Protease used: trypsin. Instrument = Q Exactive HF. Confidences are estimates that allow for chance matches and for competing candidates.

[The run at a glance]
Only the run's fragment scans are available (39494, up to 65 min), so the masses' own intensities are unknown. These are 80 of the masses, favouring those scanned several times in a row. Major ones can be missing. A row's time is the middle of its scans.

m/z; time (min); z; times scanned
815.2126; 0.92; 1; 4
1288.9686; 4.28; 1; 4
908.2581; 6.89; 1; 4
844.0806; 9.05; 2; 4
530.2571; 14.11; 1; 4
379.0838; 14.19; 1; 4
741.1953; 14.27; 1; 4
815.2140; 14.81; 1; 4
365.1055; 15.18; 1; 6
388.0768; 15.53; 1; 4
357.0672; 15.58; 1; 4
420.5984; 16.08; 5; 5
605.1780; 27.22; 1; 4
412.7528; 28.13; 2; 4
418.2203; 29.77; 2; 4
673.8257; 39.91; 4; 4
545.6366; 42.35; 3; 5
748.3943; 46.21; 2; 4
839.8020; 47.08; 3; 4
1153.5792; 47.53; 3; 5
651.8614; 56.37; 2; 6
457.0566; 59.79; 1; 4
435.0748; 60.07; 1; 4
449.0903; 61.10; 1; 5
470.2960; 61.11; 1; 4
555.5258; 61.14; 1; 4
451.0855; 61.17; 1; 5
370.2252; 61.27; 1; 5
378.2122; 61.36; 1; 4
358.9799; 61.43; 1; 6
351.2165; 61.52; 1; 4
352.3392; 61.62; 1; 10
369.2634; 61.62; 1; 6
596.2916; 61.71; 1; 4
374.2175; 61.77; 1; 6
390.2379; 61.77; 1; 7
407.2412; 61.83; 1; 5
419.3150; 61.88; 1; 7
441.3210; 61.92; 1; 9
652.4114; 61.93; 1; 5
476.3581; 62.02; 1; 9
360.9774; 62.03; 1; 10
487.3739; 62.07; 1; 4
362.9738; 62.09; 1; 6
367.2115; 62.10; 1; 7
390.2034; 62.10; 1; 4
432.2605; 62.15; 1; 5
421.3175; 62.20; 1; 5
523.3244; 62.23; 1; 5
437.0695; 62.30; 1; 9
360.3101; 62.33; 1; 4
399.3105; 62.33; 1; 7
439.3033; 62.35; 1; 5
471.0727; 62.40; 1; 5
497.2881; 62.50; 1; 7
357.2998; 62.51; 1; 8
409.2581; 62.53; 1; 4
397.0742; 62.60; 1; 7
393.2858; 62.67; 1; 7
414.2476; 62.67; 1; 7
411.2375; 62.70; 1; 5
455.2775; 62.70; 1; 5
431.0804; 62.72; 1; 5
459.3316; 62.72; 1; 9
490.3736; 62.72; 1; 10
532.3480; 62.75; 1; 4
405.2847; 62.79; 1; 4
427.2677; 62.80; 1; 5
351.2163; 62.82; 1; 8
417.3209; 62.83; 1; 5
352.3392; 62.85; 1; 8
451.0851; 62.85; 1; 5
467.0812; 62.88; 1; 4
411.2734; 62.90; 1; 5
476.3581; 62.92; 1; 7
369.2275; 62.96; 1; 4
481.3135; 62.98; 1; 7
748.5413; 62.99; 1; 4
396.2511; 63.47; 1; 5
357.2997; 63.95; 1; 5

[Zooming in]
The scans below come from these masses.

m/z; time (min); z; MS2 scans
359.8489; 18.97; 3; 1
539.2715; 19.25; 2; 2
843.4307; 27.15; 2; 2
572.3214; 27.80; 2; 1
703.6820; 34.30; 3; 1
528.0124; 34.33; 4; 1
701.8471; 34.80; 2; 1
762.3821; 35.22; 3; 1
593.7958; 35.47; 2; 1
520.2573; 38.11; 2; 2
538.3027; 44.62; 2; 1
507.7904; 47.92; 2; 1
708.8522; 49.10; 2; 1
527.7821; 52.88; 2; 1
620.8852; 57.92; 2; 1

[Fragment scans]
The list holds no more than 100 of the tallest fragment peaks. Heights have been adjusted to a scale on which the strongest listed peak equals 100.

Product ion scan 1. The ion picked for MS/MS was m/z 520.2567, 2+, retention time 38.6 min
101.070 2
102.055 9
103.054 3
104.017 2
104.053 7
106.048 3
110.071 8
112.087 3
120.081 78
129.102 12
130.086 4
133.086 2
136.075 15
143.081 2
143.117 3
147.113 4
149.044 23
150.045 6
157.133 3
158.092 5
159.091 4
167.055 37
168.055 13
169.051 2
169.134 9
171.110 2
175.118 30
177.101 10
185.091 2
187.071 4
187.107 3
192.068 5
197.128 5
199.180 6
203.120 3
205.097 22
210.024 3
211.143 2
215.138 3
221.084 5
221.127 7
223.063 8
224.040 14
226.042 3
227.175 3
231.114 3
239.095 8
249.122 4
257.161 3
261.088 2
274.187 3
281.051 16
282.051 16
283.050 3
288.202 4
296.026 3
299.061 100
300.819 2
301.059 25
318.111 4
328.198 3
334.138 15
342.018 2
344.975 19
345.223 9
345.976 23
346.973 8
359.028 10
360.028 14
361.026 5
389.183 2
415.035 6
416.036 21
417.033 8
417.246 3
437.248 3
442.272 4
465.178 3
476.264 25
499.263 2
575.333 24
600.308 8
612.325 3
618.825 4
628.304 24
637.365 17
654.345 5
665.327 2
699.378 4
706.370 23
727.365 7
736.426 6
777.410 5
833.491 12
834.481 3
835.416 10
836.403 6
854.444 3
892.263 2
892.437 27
Leading candidate: FGEMVMAVR (prob. 99%)
Peak labels: 175.118 y1 | 274.187 y2 | 345.223 y3 | 476.264 y4 | 575.333 y5 | 706.370 y6 | 835.416 y7 | 892.437 y8 | 205.097 b2 | 334.138 b3 | 465.178 b4 | 158.092 y1-NH3 | 257.161 y2-NH3 | 328.198 y3-NH3 | 177.101 a2 | 318.111 internal GEM | 102.055 imm. E | 104.053 imm. M | 112.087 imm. R-NH3 | 120.081 imm. F

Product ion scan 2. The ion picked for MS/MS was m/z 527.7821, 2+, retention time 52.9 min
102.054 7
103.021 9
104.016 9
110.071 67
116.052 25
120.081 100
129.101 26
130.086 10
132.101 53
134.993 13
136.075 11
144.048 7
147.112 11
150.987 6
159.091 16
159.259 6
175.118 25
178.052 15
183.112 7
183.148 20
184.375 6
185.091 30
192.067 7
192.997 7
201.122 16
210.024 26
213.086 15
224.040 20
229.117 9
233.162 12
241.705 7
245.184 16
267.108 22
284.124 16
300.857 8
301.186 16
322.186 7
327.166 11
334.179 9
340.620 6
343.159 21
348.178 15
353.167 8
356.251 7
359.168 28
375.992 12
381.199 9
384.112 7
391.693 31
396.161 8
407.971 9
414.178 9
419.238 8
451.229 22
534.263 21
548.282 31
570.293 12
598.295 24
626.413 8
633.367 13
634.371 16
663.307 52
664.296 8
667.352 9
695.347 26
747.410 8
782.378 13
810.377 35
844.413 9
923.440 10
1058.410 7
Leading candidate: DPALHEFLL (prob. 99%)
Peak labels: 132.101 y1 | 245.184 y2 | 213.086 b2 | 284.124 b3 | 534.263 b5 | 663.307 b6 | 810.377 b7 | 185.091 a2 | 782.378 a7 | 322.186 internal ALH | 396.161 internal HEF-H2O | 414.178 internal HEF | 419.238 internal PALH | 451.229 internal ALHE | 548.282 internal PALHE | 695.347 internal PALHEF | 102.054 imm. E | 110.071 imm. H | 120.081 imm. F

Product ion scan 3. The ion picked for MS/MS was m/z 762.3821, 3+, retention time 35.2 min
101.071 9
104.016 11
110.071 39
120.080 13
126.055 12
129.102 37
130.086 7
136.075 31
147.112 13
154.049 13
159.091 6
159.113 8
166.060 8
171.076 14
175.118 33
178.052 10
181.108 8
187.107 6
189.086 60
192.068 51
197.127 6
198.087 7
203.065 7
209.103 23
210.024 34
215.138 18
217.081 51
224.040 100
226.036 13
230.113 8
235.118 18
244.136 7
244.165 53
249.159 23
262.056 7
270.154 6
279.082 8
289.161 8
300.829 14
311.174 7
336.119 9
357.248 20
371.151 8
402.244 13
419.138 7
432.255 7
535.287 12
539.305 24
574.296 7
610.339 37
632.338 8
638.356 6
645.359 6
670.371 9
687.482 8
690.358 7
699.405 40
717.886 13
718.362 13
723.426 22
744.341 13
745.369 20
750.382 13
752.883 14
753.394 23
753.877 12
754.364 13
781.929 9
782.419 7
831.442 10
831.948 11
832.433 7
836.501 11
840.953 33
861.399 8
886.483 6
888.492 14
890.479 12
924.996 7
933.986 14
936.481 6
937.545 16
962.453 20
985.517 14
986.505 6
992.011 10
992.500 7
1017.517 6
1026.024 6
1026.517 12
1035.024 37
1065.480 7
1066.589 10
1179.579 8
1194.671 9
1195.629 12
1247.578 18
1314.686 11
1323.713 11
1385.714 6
Leading candidate: SESDSVTQQEKETLLAHLNR (prob. 99%)
Peak labels: 175.118 y1 | 289.161 y2 | 402.244 y3 | 539.305 y4 | 270.154 y4(2+) | 610.339 y5 | 723.426 y6 | 836.501 y7 | 937.545 y8 | 1066.589 y9 | 1194.671 y10 | 1323.713 y11 | 840.953 y14(2+) | 890.479 y15(2+) | 933.986 y16(2+) | 1035.024 y18(2+) | 690.358 y18(3+) | 217.081 b2 | 419.138 b4 | 717.886 y12-NH3(2+) | 781.929 y13-NH3(2+) | 831.948 y14-H2O(2+) | 832.433 y14-NH3(2+) | 924.996 y16-H2O(2+) | 1026.024 y18-H2O(2+) | 1026.517 y18-NH3(2+) | 189.086 a2 | 101.071 imm. Q | 110.071 imm. H

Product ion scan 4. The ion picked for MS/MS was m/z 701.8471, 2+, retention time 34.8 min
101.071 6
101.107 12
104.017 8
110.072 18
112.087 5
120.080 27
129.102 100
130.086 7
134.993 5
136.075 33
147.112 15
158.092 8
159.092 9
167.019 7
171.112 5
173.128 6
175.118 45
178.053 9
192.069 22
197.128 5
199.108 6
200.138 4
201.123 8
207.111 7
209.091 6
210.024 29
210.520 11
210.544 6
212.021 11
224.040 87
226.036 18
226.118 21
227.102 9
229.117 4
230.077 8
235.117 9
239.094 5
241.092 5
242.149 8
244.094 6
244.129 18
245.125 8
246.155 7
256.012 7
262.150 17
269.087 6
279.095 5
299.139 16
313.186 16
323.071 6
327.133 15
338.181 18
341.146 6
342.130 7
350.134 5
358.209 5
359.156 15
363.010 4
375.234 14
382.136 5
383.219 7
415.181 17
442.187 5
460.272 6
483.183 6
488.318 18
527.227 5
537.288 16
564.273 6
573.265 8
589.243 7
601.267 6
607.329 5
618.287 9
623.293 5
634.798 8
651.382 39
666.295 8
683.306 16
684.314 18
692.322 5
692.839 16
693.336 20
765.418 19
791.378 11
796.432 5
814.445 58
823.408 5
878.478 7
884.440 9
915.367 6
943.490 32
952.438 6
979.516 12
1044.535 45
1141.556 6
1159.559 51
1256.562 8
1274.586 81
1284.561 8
Leading candidate: KDDTEYYLLSR (prob. 99%)
Peak labels: 175.118 y1 | 262.150 y2 | 375.234 y3 | 488.318 y4 | 651.382 y5 | 814.445 y6 | 943.490 y7 | 1044.535 y8 | 1159.559 y9 | 1274.586 y10 | 244.129 b2 | 359.156 b3 | 589.243 b5 | 915.367 b7 | 158.092 y1-NH3 | 245.125 y2-NH3 | 358.209 y3-NH3 | 796.432 y6-H2O | 226.118 b2-H2O | 227.102 b2-NH3 | 341.146 b3-H2O | 342.130 b3-NH3 | 101.107 a1 | 692.839 precursor-H2O(2+) | 693.336 precursor-NH3(2+) | 173.128 internal LS-CO | 201.123 internal LS | 299.139 internal YY-CO | 327.133 internal YY | 112.087 imm. R-NH3 | 136.075 imm. Y

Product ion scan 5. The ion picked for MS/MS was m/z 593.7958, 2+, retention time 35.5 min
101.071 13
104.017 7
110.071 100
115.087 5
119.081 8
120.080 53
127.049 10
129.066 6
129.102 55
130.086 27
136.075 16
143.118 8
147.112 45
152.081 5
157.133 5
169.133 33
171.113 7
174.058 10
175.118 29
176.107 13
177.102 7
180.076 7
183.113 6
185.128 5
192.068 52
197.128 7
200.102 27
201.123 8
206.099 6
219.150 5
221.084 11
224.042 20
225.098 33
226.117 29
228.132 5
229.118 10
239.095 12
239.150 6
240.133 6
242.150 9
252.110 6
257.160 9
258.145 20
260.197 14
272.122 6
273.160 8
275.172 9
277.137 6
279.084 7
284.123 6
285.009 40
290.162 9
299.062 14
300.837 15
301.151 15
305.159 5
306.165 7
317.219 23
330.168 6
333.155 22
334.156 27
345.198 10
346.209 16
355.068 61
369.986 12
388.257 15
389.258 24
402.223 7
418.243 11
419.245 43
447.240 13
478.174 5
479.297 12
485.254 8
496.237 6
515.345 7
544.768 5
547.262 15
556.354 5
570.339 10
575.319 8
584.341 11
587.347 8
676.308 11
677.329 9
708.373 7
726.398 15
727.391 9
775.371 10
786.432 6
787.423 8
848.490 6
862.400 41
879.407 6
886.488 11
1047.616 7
Leading candidate: AGPVSVEAWDR (prob. 90%)
Peak labels: 175.118 y1 | 547.262 y4 | 676.308 y5 | 775.371 y6 | 862.400 y7 | 129.066 b2 | 226.117 b3 | 101.071 a2

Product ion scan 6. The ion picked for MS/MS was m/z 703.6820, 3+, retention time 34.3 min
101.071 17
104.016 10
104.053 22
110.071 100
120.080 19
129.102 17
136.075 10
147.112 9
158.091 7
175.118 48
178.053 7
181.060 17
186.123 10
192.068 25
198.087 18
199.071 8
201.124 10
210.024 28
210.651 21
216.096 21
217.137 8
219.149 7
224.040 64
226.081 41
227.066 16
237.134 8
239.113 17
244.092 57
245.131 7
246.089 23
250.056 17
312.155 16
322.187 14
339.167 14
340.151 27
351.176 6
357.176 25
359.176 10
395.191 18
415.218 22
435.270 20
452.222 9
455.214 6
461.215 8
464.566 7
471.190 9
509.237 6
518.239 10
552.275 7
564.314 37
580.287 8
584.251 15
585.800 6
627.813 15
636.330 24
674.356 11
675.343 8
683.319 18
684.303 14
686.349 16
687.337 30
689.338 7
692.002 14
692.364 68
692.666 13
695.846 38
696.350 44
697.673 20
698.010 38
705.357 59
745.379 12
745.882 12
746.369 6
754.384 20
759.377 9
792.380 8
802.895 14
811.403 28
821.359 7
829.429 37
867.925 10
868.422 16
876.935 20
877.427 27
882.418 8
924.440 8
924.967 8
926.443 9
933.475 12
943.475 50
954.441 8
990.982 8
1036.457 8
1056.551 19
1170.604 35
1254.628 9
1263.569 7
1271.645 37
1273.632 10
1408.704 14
Leading candidate: QDIMNVHTNINHQEIFR (prob. 99%)
Peak labels: 175.118 y1 | 322.187 y2 | 435.270 y3 | 564.314 y4 | 692.364 y5 | 829.429 y6 | 415.218 y6(2+) | 943.475 y7 | 1056.551 y8 | 1170.604 y9 | 585.800 y9(2+) | 1271.645 y10 | 636.330 y10(2+) | 1408.704 y11 | 754.384 y12(2+) | 811.403 y13(2+) | 876.935 y14(2+) | 933.475 y15(2+) | 990.982 y16(2+) | 244.092 b2 | 357.176 b3 | 158.091 y1-NH3 | 674.356 y5-H2O | 675.343 y5-NH3 | 926.443 y7-NH3 | 1254.628 y10-NH3 | 627.813 y10-NH3(2+) | 695.846 y11-H2O(2+) | 696.350 y11-NH3(2+) | 745.379 y12-H2O(2+) | 745.882 y12-NH3(2+) | 802.895 y13-NH3(2+) | 867.925 y14-H2O(2+) | 868.422 y14-NH3(2+) | 924.967 y15-NH3(2+) | 226.081 b2-H2O | 227.066 b2-NH3 | 339.167 b3-H2O | 340.151 b3-NH3 | 471.190 b4-NH3 | 584.251 b5-H2O | 683.319 b6-H2O | 684.303 b6-NH3 | 821.359 b7-NH3 | 461.215 b8-H2O(2+) | 1036.457 b9-NH3 | 518.239 b9-H2O(2+) | 1263.569 b11-NH3 | 101.071 a1 | 216.096 a2 | 697.673 precursor-H2O(3+) | 698.010 precursor-NH3(3+) | 217.137 internal IM-CO | 237.134 internal VH | 239.113 internal HT | 245.131 internal IM | 246.089 internal MN | 351.176 internal NVH | 359.176 internal IMN | 452.222 internal NVHT | 104.053 imm. M | 110.071 imm. H | 120.080 imm. F

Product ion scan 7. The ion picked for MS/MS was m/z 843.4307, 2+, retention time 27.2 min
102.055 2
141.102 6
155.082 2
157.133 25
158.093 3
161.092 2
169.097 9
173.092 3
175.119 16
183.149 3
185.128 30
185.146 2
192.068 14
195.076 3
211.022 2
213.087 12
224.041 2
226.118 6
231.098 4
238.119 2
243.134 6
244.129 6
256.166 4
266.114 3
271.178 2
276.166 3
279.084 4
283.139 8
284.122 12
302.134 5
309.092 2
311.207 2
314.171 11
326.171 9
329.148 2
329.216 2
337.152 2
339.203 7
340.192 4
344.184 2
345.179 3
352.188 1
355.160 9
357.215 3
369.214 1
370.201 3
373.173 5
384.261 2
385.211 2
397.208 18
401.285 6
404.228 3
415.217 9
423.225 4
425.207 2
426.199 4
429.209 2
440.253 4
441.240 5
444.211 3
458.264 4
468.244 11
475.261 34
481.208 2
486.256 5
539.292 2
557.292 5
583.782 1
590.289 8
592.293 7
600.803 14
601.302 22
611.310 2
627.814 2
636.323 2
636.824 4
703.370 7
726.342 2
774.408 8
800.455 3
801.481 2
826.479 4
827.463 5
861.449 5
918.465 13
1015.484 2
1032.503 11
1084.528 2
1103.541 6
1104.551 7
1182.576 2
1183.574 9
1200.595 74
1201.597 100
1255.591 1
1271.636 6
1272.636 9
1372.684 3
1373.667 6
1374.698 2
Leading candidate: ALETAPANGSALDAQTR (prob. 90%)
Peak labels: 175.119 y1 | 276.166 y2 | 404.228 y3 | 475.261 y4 | 590.289 y5 | 703.370 y6 | 774.408 y7 | 861.449 y8 | 918.465 y9 | 1032.503 y10 | 1103.541 y11 | 1200.595 y12 | 600.803 y12(2+) | 1271.636 y13 | 636.323 y13(2+) | 1372.684 y14 | 185.128 b2 | 314.171 b3 | 415.217 b4 | 486.256 b5 | 158.093 y1-NH3 | 1015.484 y10-NH3 | 1182.576 y12-H2O | 1183.574 y12-NH3 | 592.293 y12-NH3(2+) | 627.814 y13-NH3(2+) | 397.208 b4-H2O | 468.244 b5-H2O | 157.133 a2 | 458.264 a5 | 141.102 internal AP-CO | 155.082 internal TA-H2O | 169.097 internal AP | 173.092 internal TA | 213.087 internal ET-H2O | 231.098 internal ET | 243.134 internal LE | 283.139 internal PAN | 284.122 internal ETA-H2O | 302.134 internal ETA | 326.171 internal LET-H2O | 344.184 internal LET | 102.055 imm. E | 1104.551 y11 iso1 | 1201.597 y12 iso1 | 1272.636 y13 iso1

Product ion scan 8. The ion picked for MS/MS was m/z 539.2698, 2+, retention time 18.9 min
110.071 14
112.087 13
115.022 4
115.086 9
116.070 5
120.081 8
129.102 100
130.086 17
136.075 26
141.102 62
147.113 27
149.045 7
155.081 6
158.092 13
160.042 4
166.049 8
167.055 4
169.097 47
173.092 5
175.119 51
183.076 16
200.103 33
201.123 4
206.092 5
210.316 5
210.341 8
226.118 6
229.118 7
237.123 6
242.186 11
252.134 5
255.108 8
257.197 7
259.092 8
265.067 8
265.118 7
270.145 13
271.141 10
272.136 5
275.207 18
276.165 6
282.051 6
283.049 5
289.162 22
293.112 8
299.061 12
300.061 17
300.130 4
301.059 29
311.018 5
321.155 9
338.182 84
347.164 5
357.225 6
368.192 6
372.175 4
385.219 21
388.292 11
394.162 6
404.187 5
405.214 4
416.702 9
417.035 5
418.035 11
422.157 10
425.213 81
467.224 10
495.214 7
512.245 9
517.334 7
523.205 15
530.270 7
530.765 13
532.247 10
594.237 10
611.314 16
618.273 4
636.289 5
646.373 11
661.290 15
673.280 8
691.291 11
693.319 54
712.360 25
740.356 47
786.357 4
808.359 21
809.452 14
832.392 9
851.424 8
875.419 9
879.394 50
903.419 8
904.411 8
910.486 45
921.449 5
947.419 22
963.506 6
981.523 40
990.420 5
Leading candidate: IDRPEEYR (prob. 98%)
Peak labels: 175.119 y1 | 338.182 y2 | 467.224 y3 | 693.319 y5 | 347.164 y5(2+) | 425.213 y6(2+) | 229.118 b2 | 385.219 b3 | 611.314 b5 | 740.356 b6 | 903.419 b7 | 158.092 y1-NH3 | 321.155 y2-NH3 | 832.392 y6-NH3 | 416.702 y6-NH3(2+) | 947.419 y7-NH3 | 368.192 b3-NH3 | 201.123 a2 | 357.225 a3 | 712.360 a6 | 875.419 a7 | 422.157 internal EEY | 512.245 internal RPEE | 112.087 imm. R-NH3 | 136.075 imm. Y
Likely interfering peptide: AQAFEQDNR, charge 2, m/z 539.75; its peaks: 200.103 b2 | 271.141 b3 | 289.162 y2 | 404.187 y3 | 532.247 y4 | 661.290 y5 | 808.359 y6 | 879.394 y7

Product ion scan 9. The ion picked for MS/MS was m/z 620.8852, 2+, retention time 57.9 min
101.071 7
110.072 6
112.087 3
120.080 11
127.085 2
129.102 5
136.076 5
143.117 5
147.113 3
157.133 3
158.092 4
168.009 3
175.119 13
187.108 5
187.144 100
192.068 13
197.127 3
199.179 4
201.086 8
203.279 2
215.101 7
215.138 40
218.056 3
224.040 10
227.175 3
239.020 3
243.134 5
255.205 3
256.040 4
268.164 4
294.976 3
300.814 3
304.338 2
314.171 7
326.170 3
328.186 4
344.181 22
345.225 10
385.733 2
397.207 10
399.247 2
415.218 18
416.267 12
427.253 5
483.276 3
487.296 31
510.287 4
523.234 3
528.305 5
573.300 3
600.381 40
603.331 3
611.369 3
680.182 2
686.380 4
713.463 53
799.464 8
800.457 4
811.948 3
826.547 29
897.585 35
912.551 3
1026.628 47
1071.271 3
Leading candidate: TLEAILLAAGLR (prob. 99%)
Peak labels: 175.119 y1 | 345.225 y3 | 487.296 y5 | 600.381 y6 | 713.463 y7 | 826.547 y8 | 897.585 y9 | 1026.628 y10 | 215.138 b2 | 344.181 b3 | 415.218 b4 | 528.305 b5 | 158.092 y1-NH3 | 197.127 b2-H2O | 326.170 b3-H2O | 397.207 b4-H2O | 510.287 b5-H2O | 187.144 a2 | 199.179 internal IL-CO | 201.086 internal EA | 227.175 internal IL | 243.134 internal LE | 314.171 internal LEA | 427.253 internal LEAI | 112.087 imm. R-NH3

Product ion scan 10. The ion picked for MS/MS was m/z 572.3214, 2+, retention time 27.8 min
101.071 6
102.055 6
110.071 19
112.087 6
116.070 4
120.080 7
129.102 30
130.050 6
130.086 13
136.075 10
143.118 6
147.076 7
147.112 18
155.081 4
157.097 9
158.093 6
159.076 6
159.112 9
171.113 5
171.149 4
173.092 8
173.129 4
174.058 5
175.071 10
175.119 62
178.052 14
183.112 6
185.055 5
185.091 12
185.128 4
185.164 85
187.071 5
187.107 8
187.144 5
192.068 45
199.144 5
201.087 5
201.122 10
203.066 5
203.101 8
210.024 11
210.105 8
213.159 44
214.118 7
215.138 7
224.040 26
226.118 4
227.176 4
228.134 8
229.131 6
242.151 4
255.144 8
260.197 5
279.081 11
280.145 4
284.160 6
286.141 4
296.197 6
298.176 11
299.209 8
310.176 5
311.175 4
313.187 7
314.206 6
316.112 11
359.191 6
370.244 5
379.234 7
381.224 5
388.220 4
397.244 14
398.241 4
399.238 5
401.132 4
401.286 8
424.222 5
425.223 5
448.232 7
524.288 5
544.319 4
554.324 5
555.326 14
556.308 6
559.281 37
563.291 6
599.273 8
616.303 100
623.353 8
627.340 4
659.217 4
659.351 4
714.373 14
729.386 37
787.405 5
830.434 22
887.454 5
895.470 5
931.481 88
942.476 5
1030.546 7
Leading candidate: IVTTLGPATDR (prob. 99%)
Peak labels: 175.119 y1 | 559.281 y5 | 280.145 y5(2+) | 616.303 y6 | 729.386 y7 | 830.434 y8 | 931.481 y9 | 1030.546 y10 | 213.159 b2 | 314.206 b3 | 158.093 y1-NH3 | 599.273 y6-NH3 | 296.197 b3-H2O | 397.244 b4-H2O | 185.164 a2 | 143.118 internal LG-CO | 155.081 internal GP | 171.113 internal LG | 173.092 internal AT | 173.129 internal VT-CO | 183.112 internal VT-H2O | 185.091 internal TT-H2O | 187.144 internal TL-CO | 201.122 internal VT | 203.101 internal TT | 215.138 internal TL | 226.118 internal GPA | 112.087 imm. R-NH3
Likely interfering peptide: AEDLSAHLMR, charge 2, m/z 571.79; its peaks: 201.087 b2 | 316.112 b3 | 627.340 y5 | 714.373 y6 | 942.476 y8

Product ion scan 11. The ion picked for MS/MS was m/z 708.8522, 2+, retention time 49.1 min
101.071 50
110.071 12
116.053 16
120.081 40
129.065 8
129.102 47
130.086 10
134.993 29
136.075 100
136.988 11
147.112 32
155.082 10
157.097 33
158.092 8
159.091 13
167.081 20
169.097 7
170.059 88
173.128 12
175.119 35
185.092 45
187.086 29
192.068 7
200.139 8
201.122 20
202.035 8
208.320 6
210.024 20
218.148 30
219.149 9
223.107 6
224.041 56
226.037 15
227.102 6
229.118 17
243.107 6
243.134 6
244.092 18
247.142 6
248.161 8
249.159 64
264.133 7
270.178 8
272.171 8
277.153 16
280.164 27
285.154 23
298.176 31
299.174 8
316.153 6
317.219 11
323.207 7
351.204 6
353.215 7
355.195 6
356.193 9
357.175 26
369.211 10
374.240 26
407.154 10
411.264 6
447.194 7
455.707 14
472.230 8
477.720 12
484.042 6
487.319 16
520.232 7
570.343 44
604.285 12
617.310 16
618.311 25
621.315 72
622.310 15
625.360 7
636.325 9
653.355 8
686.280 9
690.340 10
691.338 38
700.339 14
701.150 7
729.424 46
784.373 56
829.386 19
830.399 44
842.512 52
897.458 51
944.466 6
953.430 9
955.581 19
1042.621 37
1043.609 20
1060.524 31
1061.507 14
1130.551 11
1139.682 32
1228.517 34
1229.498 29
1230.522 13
Leading candidate: LDQYLYPWYR (prob. 99%)
Peak labels: 175.119 y1 | 621.315 y4 | 784.373 y5 | 897.458 y6 | 1060.524 y7 | 229.118 b2 | 357.175 b3 | 520.232 b4 | 158.092 y1-NH3 | 604.285 y4-NH3 | 1061.507 b8-H2O | 201.122 a2 | 700.339 precursor-NH3(2+) | 407.154 internal DQY | 101.071 imm. Q | 136.075 imm. Y | 159.091 imm. W

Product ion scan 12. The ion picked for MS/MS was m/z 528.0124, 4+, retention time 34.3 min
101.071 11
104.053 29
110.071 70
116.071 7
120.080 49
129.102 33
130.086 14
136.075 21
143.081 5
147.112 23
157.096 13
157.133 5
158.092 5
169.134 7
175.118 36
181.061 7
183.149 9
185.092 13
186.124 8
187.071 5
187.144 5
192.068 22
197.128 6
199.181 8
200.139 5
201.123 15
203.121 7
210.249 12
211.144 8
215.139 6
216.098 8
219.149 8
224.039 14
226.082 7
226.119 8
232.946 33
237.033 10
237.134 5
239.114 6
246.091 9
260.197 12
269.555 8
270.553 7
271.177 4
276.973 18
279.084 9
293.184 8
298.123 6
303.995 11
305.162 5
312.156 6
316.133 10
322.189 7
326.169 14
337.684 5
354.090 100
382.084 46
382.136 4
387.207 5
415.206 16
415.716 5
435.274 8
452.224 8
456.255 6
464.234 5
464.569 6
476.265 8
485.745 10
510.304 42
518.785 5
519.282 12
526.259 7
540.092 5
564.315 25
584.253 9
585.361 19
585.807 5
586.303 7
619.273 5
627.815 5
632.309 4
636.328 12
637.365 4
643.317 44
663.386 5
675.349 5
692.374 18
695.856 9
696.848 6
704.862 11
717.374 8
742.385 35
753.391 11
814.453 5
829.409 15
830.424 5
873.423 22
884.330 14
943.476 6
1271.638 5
Same neutral mass as scan 6, in a different charge state and at about the same time. Shared peaks include that scan's y2, y3, y4, y5, y7, y9(2+), y10 and y10(2+).
Leading candidate: QDIMNVHTNINHQEIFR (prob. 99%)
Peak labels: 175.118 y1 | 322.189 y2 | 435.274 y3 | 564.315 y4 | 692.374 y5 | 943.476 y7 | 585.807 y9(2+) | 1271.638 y10 | 636.328 y10(2+) | 704.862 y11(2+) | 158.092 y1-NH3 | 305.162 y2-NH3 | 675.349 y5-NH3 | 337.684 y5-H2O(2+) | 627.815 y10-NH3(2+) | 695.856 y11-H2O(2+) | 226.082 b2-H2O | 584.253 b5-H2O | 101.071 a1 | 216.098 a2 | 452.224 internal NVHT | 104.053 imm. M | 110.071 imm. H | 120.080 imm. F

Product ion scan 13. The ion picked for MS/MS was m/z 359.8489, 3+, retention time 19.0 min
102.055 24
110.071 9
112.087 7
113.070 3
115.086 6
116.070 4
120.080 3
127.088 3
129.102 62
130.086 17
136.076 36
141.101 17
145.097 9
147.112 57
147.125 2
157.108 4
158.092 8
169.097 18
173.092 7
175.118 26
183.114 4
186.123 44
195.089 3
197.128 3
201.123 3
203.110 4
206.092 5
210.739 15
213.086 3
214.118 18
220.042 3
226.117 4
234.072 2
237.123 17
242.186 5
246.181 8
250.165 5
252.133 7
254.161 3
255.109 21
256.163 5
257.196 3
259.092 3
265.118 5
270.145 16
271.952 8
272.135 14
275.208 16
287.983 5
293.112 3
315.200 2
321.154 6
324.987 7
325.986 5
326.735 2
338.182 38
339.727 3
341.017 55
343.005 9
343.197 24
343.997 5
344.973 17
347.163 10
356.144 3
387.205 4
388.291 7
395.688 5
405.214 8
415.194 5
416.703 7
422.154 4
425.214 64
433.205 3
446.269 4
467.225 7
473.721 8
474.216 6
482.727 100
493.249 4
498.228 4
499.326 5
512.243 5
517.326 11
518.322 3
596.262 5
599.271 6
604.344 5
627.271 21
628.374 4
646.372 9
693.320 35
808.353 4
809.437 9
Same neutral mass as scan 8, at another charge and at about the same time. Shared peaks include that scan's y1, y2, y3, y5, y5(2+) and y6(2+).
Leading candidate: IDRPEEYR (prob. 99%)
Peak labels: 175.118 y1 | 338.182 y2 | 467.225 y3 | 596.262 y4 | 693.320 y5 | 347.163 y5(2+) | 425.214 y6(2+) | 482.727 y7(2+) | 157.108 y1-H2O | 158.092 y1-NH3 | 321.154 y2-NH3 | 416.703 y6-NH3(2+) | 473.721 y7-H2O(2+) | 474.216 y7-NH3(2+) | 201.123 a2 | 356.144 internal PEE | 422.154 internal EEY | 498.228 internal DRPE | 512.243 internal RPEE | 102.055 imm. E | 112.087 imm. R-NH3 | 136.076 imm. Y

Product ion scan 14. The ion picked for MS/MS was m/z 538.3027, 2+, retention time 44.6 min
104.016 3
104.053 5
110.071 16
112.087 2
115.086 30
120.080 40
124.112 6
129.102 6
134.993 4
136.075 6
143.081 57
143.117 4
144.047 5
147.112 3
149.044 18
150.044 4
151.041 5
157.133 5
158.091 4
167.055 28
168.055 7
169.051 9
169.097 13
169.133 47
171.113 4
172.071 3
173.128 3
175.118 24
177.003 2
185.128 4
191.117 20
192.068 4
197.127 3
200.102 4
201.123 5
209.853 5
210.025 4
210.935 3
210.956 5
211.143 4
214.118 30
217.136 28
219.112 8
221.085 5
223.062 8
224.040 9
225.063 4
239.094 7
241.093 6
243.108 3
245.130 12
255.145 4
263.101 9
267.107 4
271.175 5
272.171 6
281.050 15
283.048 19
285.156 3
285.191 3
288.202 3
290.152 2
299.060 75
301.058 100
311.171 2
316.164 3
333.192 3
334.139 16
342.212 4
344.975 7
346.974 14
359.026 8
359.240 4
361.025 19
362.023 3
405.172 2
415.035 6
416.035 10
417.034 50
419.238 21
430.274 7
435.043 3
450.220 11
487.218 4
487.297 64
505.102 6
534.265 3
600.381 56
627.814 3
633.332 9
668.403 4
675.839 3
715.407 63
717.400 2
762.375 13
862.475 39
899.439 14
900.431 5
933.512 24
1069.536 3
Leading candidate: AAAFDLGAALR (prob. 90%)
Peak labels: 175.118 y1 | 288.202 y2 | 359.240 y3 | 430.274 y4 | 487.297 y5 | 600.381 y6 | 715.407 y7 | 862.475 y8 | 933.512 y9 | 143.081 b2 | 214.118 b3 | 158.091 y1-NH3 | 271.175 y2-NH3 | 342.212 y3-NH3 | 115.086 a2 | 200.102 internal GAA | 334.139 internal AFD | 405.172 internal AAFD | 112.087 imm. R-NH3 | 120.080 imm. F
Likely interfering peptide: LMLANGLHEVDFPR, charge 3, m/z 537.95; its peaks: 245.130 b2 | 272.171 y2 | 419.238 y3 | 534.265 y4 | 633.332 y5 | 762.375 y6 | 899.439 y7 | 1069.536 y9

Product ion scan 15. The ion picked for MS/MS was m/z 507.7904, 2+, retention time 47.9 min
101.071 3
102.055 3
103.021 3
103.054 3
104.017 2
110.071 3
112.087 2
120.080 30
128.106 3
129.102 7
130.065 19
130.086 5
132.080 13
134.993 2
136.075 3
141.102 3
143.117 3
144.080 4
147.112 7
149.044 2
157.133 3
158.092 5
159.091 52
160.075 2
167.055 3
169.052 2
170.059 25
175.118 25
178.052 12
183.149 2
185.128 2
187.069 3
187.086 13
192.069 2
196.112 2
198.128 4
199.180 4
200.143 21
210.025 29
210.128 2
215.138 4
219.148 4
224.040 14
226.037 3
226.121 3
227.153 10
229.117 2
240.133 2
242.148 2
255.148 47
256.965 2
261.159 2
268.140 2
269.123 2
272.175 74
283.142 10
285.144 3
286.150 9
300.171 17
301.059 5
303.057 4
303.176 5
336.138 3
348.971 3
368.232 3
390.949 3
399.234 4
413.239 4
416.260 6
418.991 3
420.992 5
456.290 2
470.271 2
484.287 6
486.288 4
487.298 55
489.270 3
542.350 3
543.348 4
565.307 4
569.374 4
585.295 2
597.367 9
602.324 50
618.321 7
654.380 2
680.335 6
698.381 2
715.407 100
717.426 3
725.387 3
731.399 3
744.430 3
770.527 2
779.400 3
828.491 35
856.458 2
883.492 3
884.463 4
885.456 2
Leading candidate: WLIDALQR (prob. 99%)
Peak labels: 175.118 y1 | 303.176 y2 | 416.260 y3 | 487.298 y4 | 602.324 y5 | 715.407 y6 | 828.491 y7 | 300.171 b2 | 158.092 y1-NH3 | 286.150 y2-NH3 | 399.234 y3-NH3 | 470.271 y4-NH3 | 585.295 y5-NH3 | 698.381 y6-NH3 | 272.175 a2 | 157.133 internal AL-CO | 185.128 internal AL | 187.069 internal DA | 229.117 internal ID | 242.148 internal LQ | 413.239 internal LIDA | 101.071 imm. Q | 112.087 imm. R-NH3 | 159.091 imm. W

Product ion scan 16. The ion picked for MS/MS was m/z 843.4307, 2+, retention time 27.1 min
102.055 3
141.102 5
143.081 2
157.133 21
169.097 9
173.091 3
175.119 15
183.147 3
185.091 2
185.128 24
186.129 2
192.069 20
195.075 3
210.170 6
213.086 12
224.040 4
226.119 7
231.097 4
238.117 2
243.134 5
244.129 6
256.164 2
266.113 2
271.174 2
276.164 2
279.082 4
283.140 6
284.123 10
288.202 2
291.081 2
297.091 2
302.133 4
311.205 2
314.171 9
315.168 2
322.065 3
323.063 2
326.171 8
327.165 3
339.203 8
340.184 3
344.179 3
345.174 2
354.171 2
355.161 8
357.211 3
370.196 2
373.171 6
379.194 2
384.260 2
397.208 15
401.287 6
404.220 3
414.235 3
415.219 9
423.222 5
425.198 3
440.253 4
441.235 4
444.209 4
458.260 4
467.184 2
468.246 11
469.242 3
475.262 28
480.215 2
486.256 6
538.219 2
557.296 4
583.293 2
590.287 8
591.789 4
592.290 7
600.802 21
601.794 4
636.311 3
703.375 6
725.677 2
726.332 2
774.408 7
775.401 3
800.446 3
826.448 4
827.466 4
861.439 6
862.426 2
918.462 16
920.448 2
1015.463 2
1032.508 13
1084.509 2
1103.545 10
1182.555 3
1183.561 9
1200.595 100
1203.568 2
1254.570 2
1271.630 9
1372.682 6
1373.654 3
The same precursor as scan 7 and at about the same time. Shared peaks include scan 7's y9, y10, y11, y12, y12(2+), y13, y13(2+) and y14.
Leading candidate: ALETAPANGSALDAQTR (prob. 90%)
Peak labels: 175.119 y1 | 276.164 y2 | 404.220 y3 | 475.262 y4 | 590.287 y5 | 703.375 y6 | 774.408 y7 | 861.439 y8 | 918.462 y9 | 1032.508 y10 | 1103.545 y11 | 1200.595 y12 | 600.802 y12(2+) | 1271.630 y13 | 636.311 y13(2+) | 1372.682 y14 | 185.128 b2 | 314.171 b3 | 415.219 b4 | 486.256 b5 | 1183.561 y12-NH3 | 591.789 y12-H2O(2+) | 592.290 y12-NH3(2+) | 397.208 b4-H2O | 468.246 b5-H2O | 157.133 a2 | 458.260 a5 | 141.102 internal AP-CO | 169.097 internal AP | 173.091 internal TA | 213.086 internal ET-H2O | 231.097 internal ET | 243.134 internal LE | 283.140 internal PAN | 284.123 internal ETA-H2O | 302.133 internal ETA | 326.171 internal LET-H2O | 344.179 internal LET | 102.055 imm. E

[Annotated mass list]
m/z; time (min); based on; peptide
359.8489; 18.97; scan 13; IDRPEEYR
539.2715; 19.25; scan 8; IDRPEEYR
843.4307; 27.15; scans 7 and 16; ALETAPANGSALDAQTR
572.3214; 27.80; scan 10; IVTTLGPATDR
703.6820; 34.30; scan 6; QDIMNVHTNINHQEIFR
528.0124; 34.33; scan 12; QDIMNVHTNINHQEIFR
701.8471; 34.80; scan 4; KDDTEYYLLSR
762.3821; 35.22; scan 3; SESDSVTQQEKETLLAHLNR
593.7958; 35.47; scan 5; AGPVSVEAWDR
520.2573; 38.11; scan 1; FGEMVMAVR
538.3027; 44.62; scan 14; AAAFDLGAALR
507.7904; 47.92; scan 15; WLIDALQR
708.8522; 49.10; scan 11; LDQYLYPWYR
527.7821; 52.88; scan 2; DPALHEFLL
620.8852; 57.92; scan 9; TLEAILLAAGLR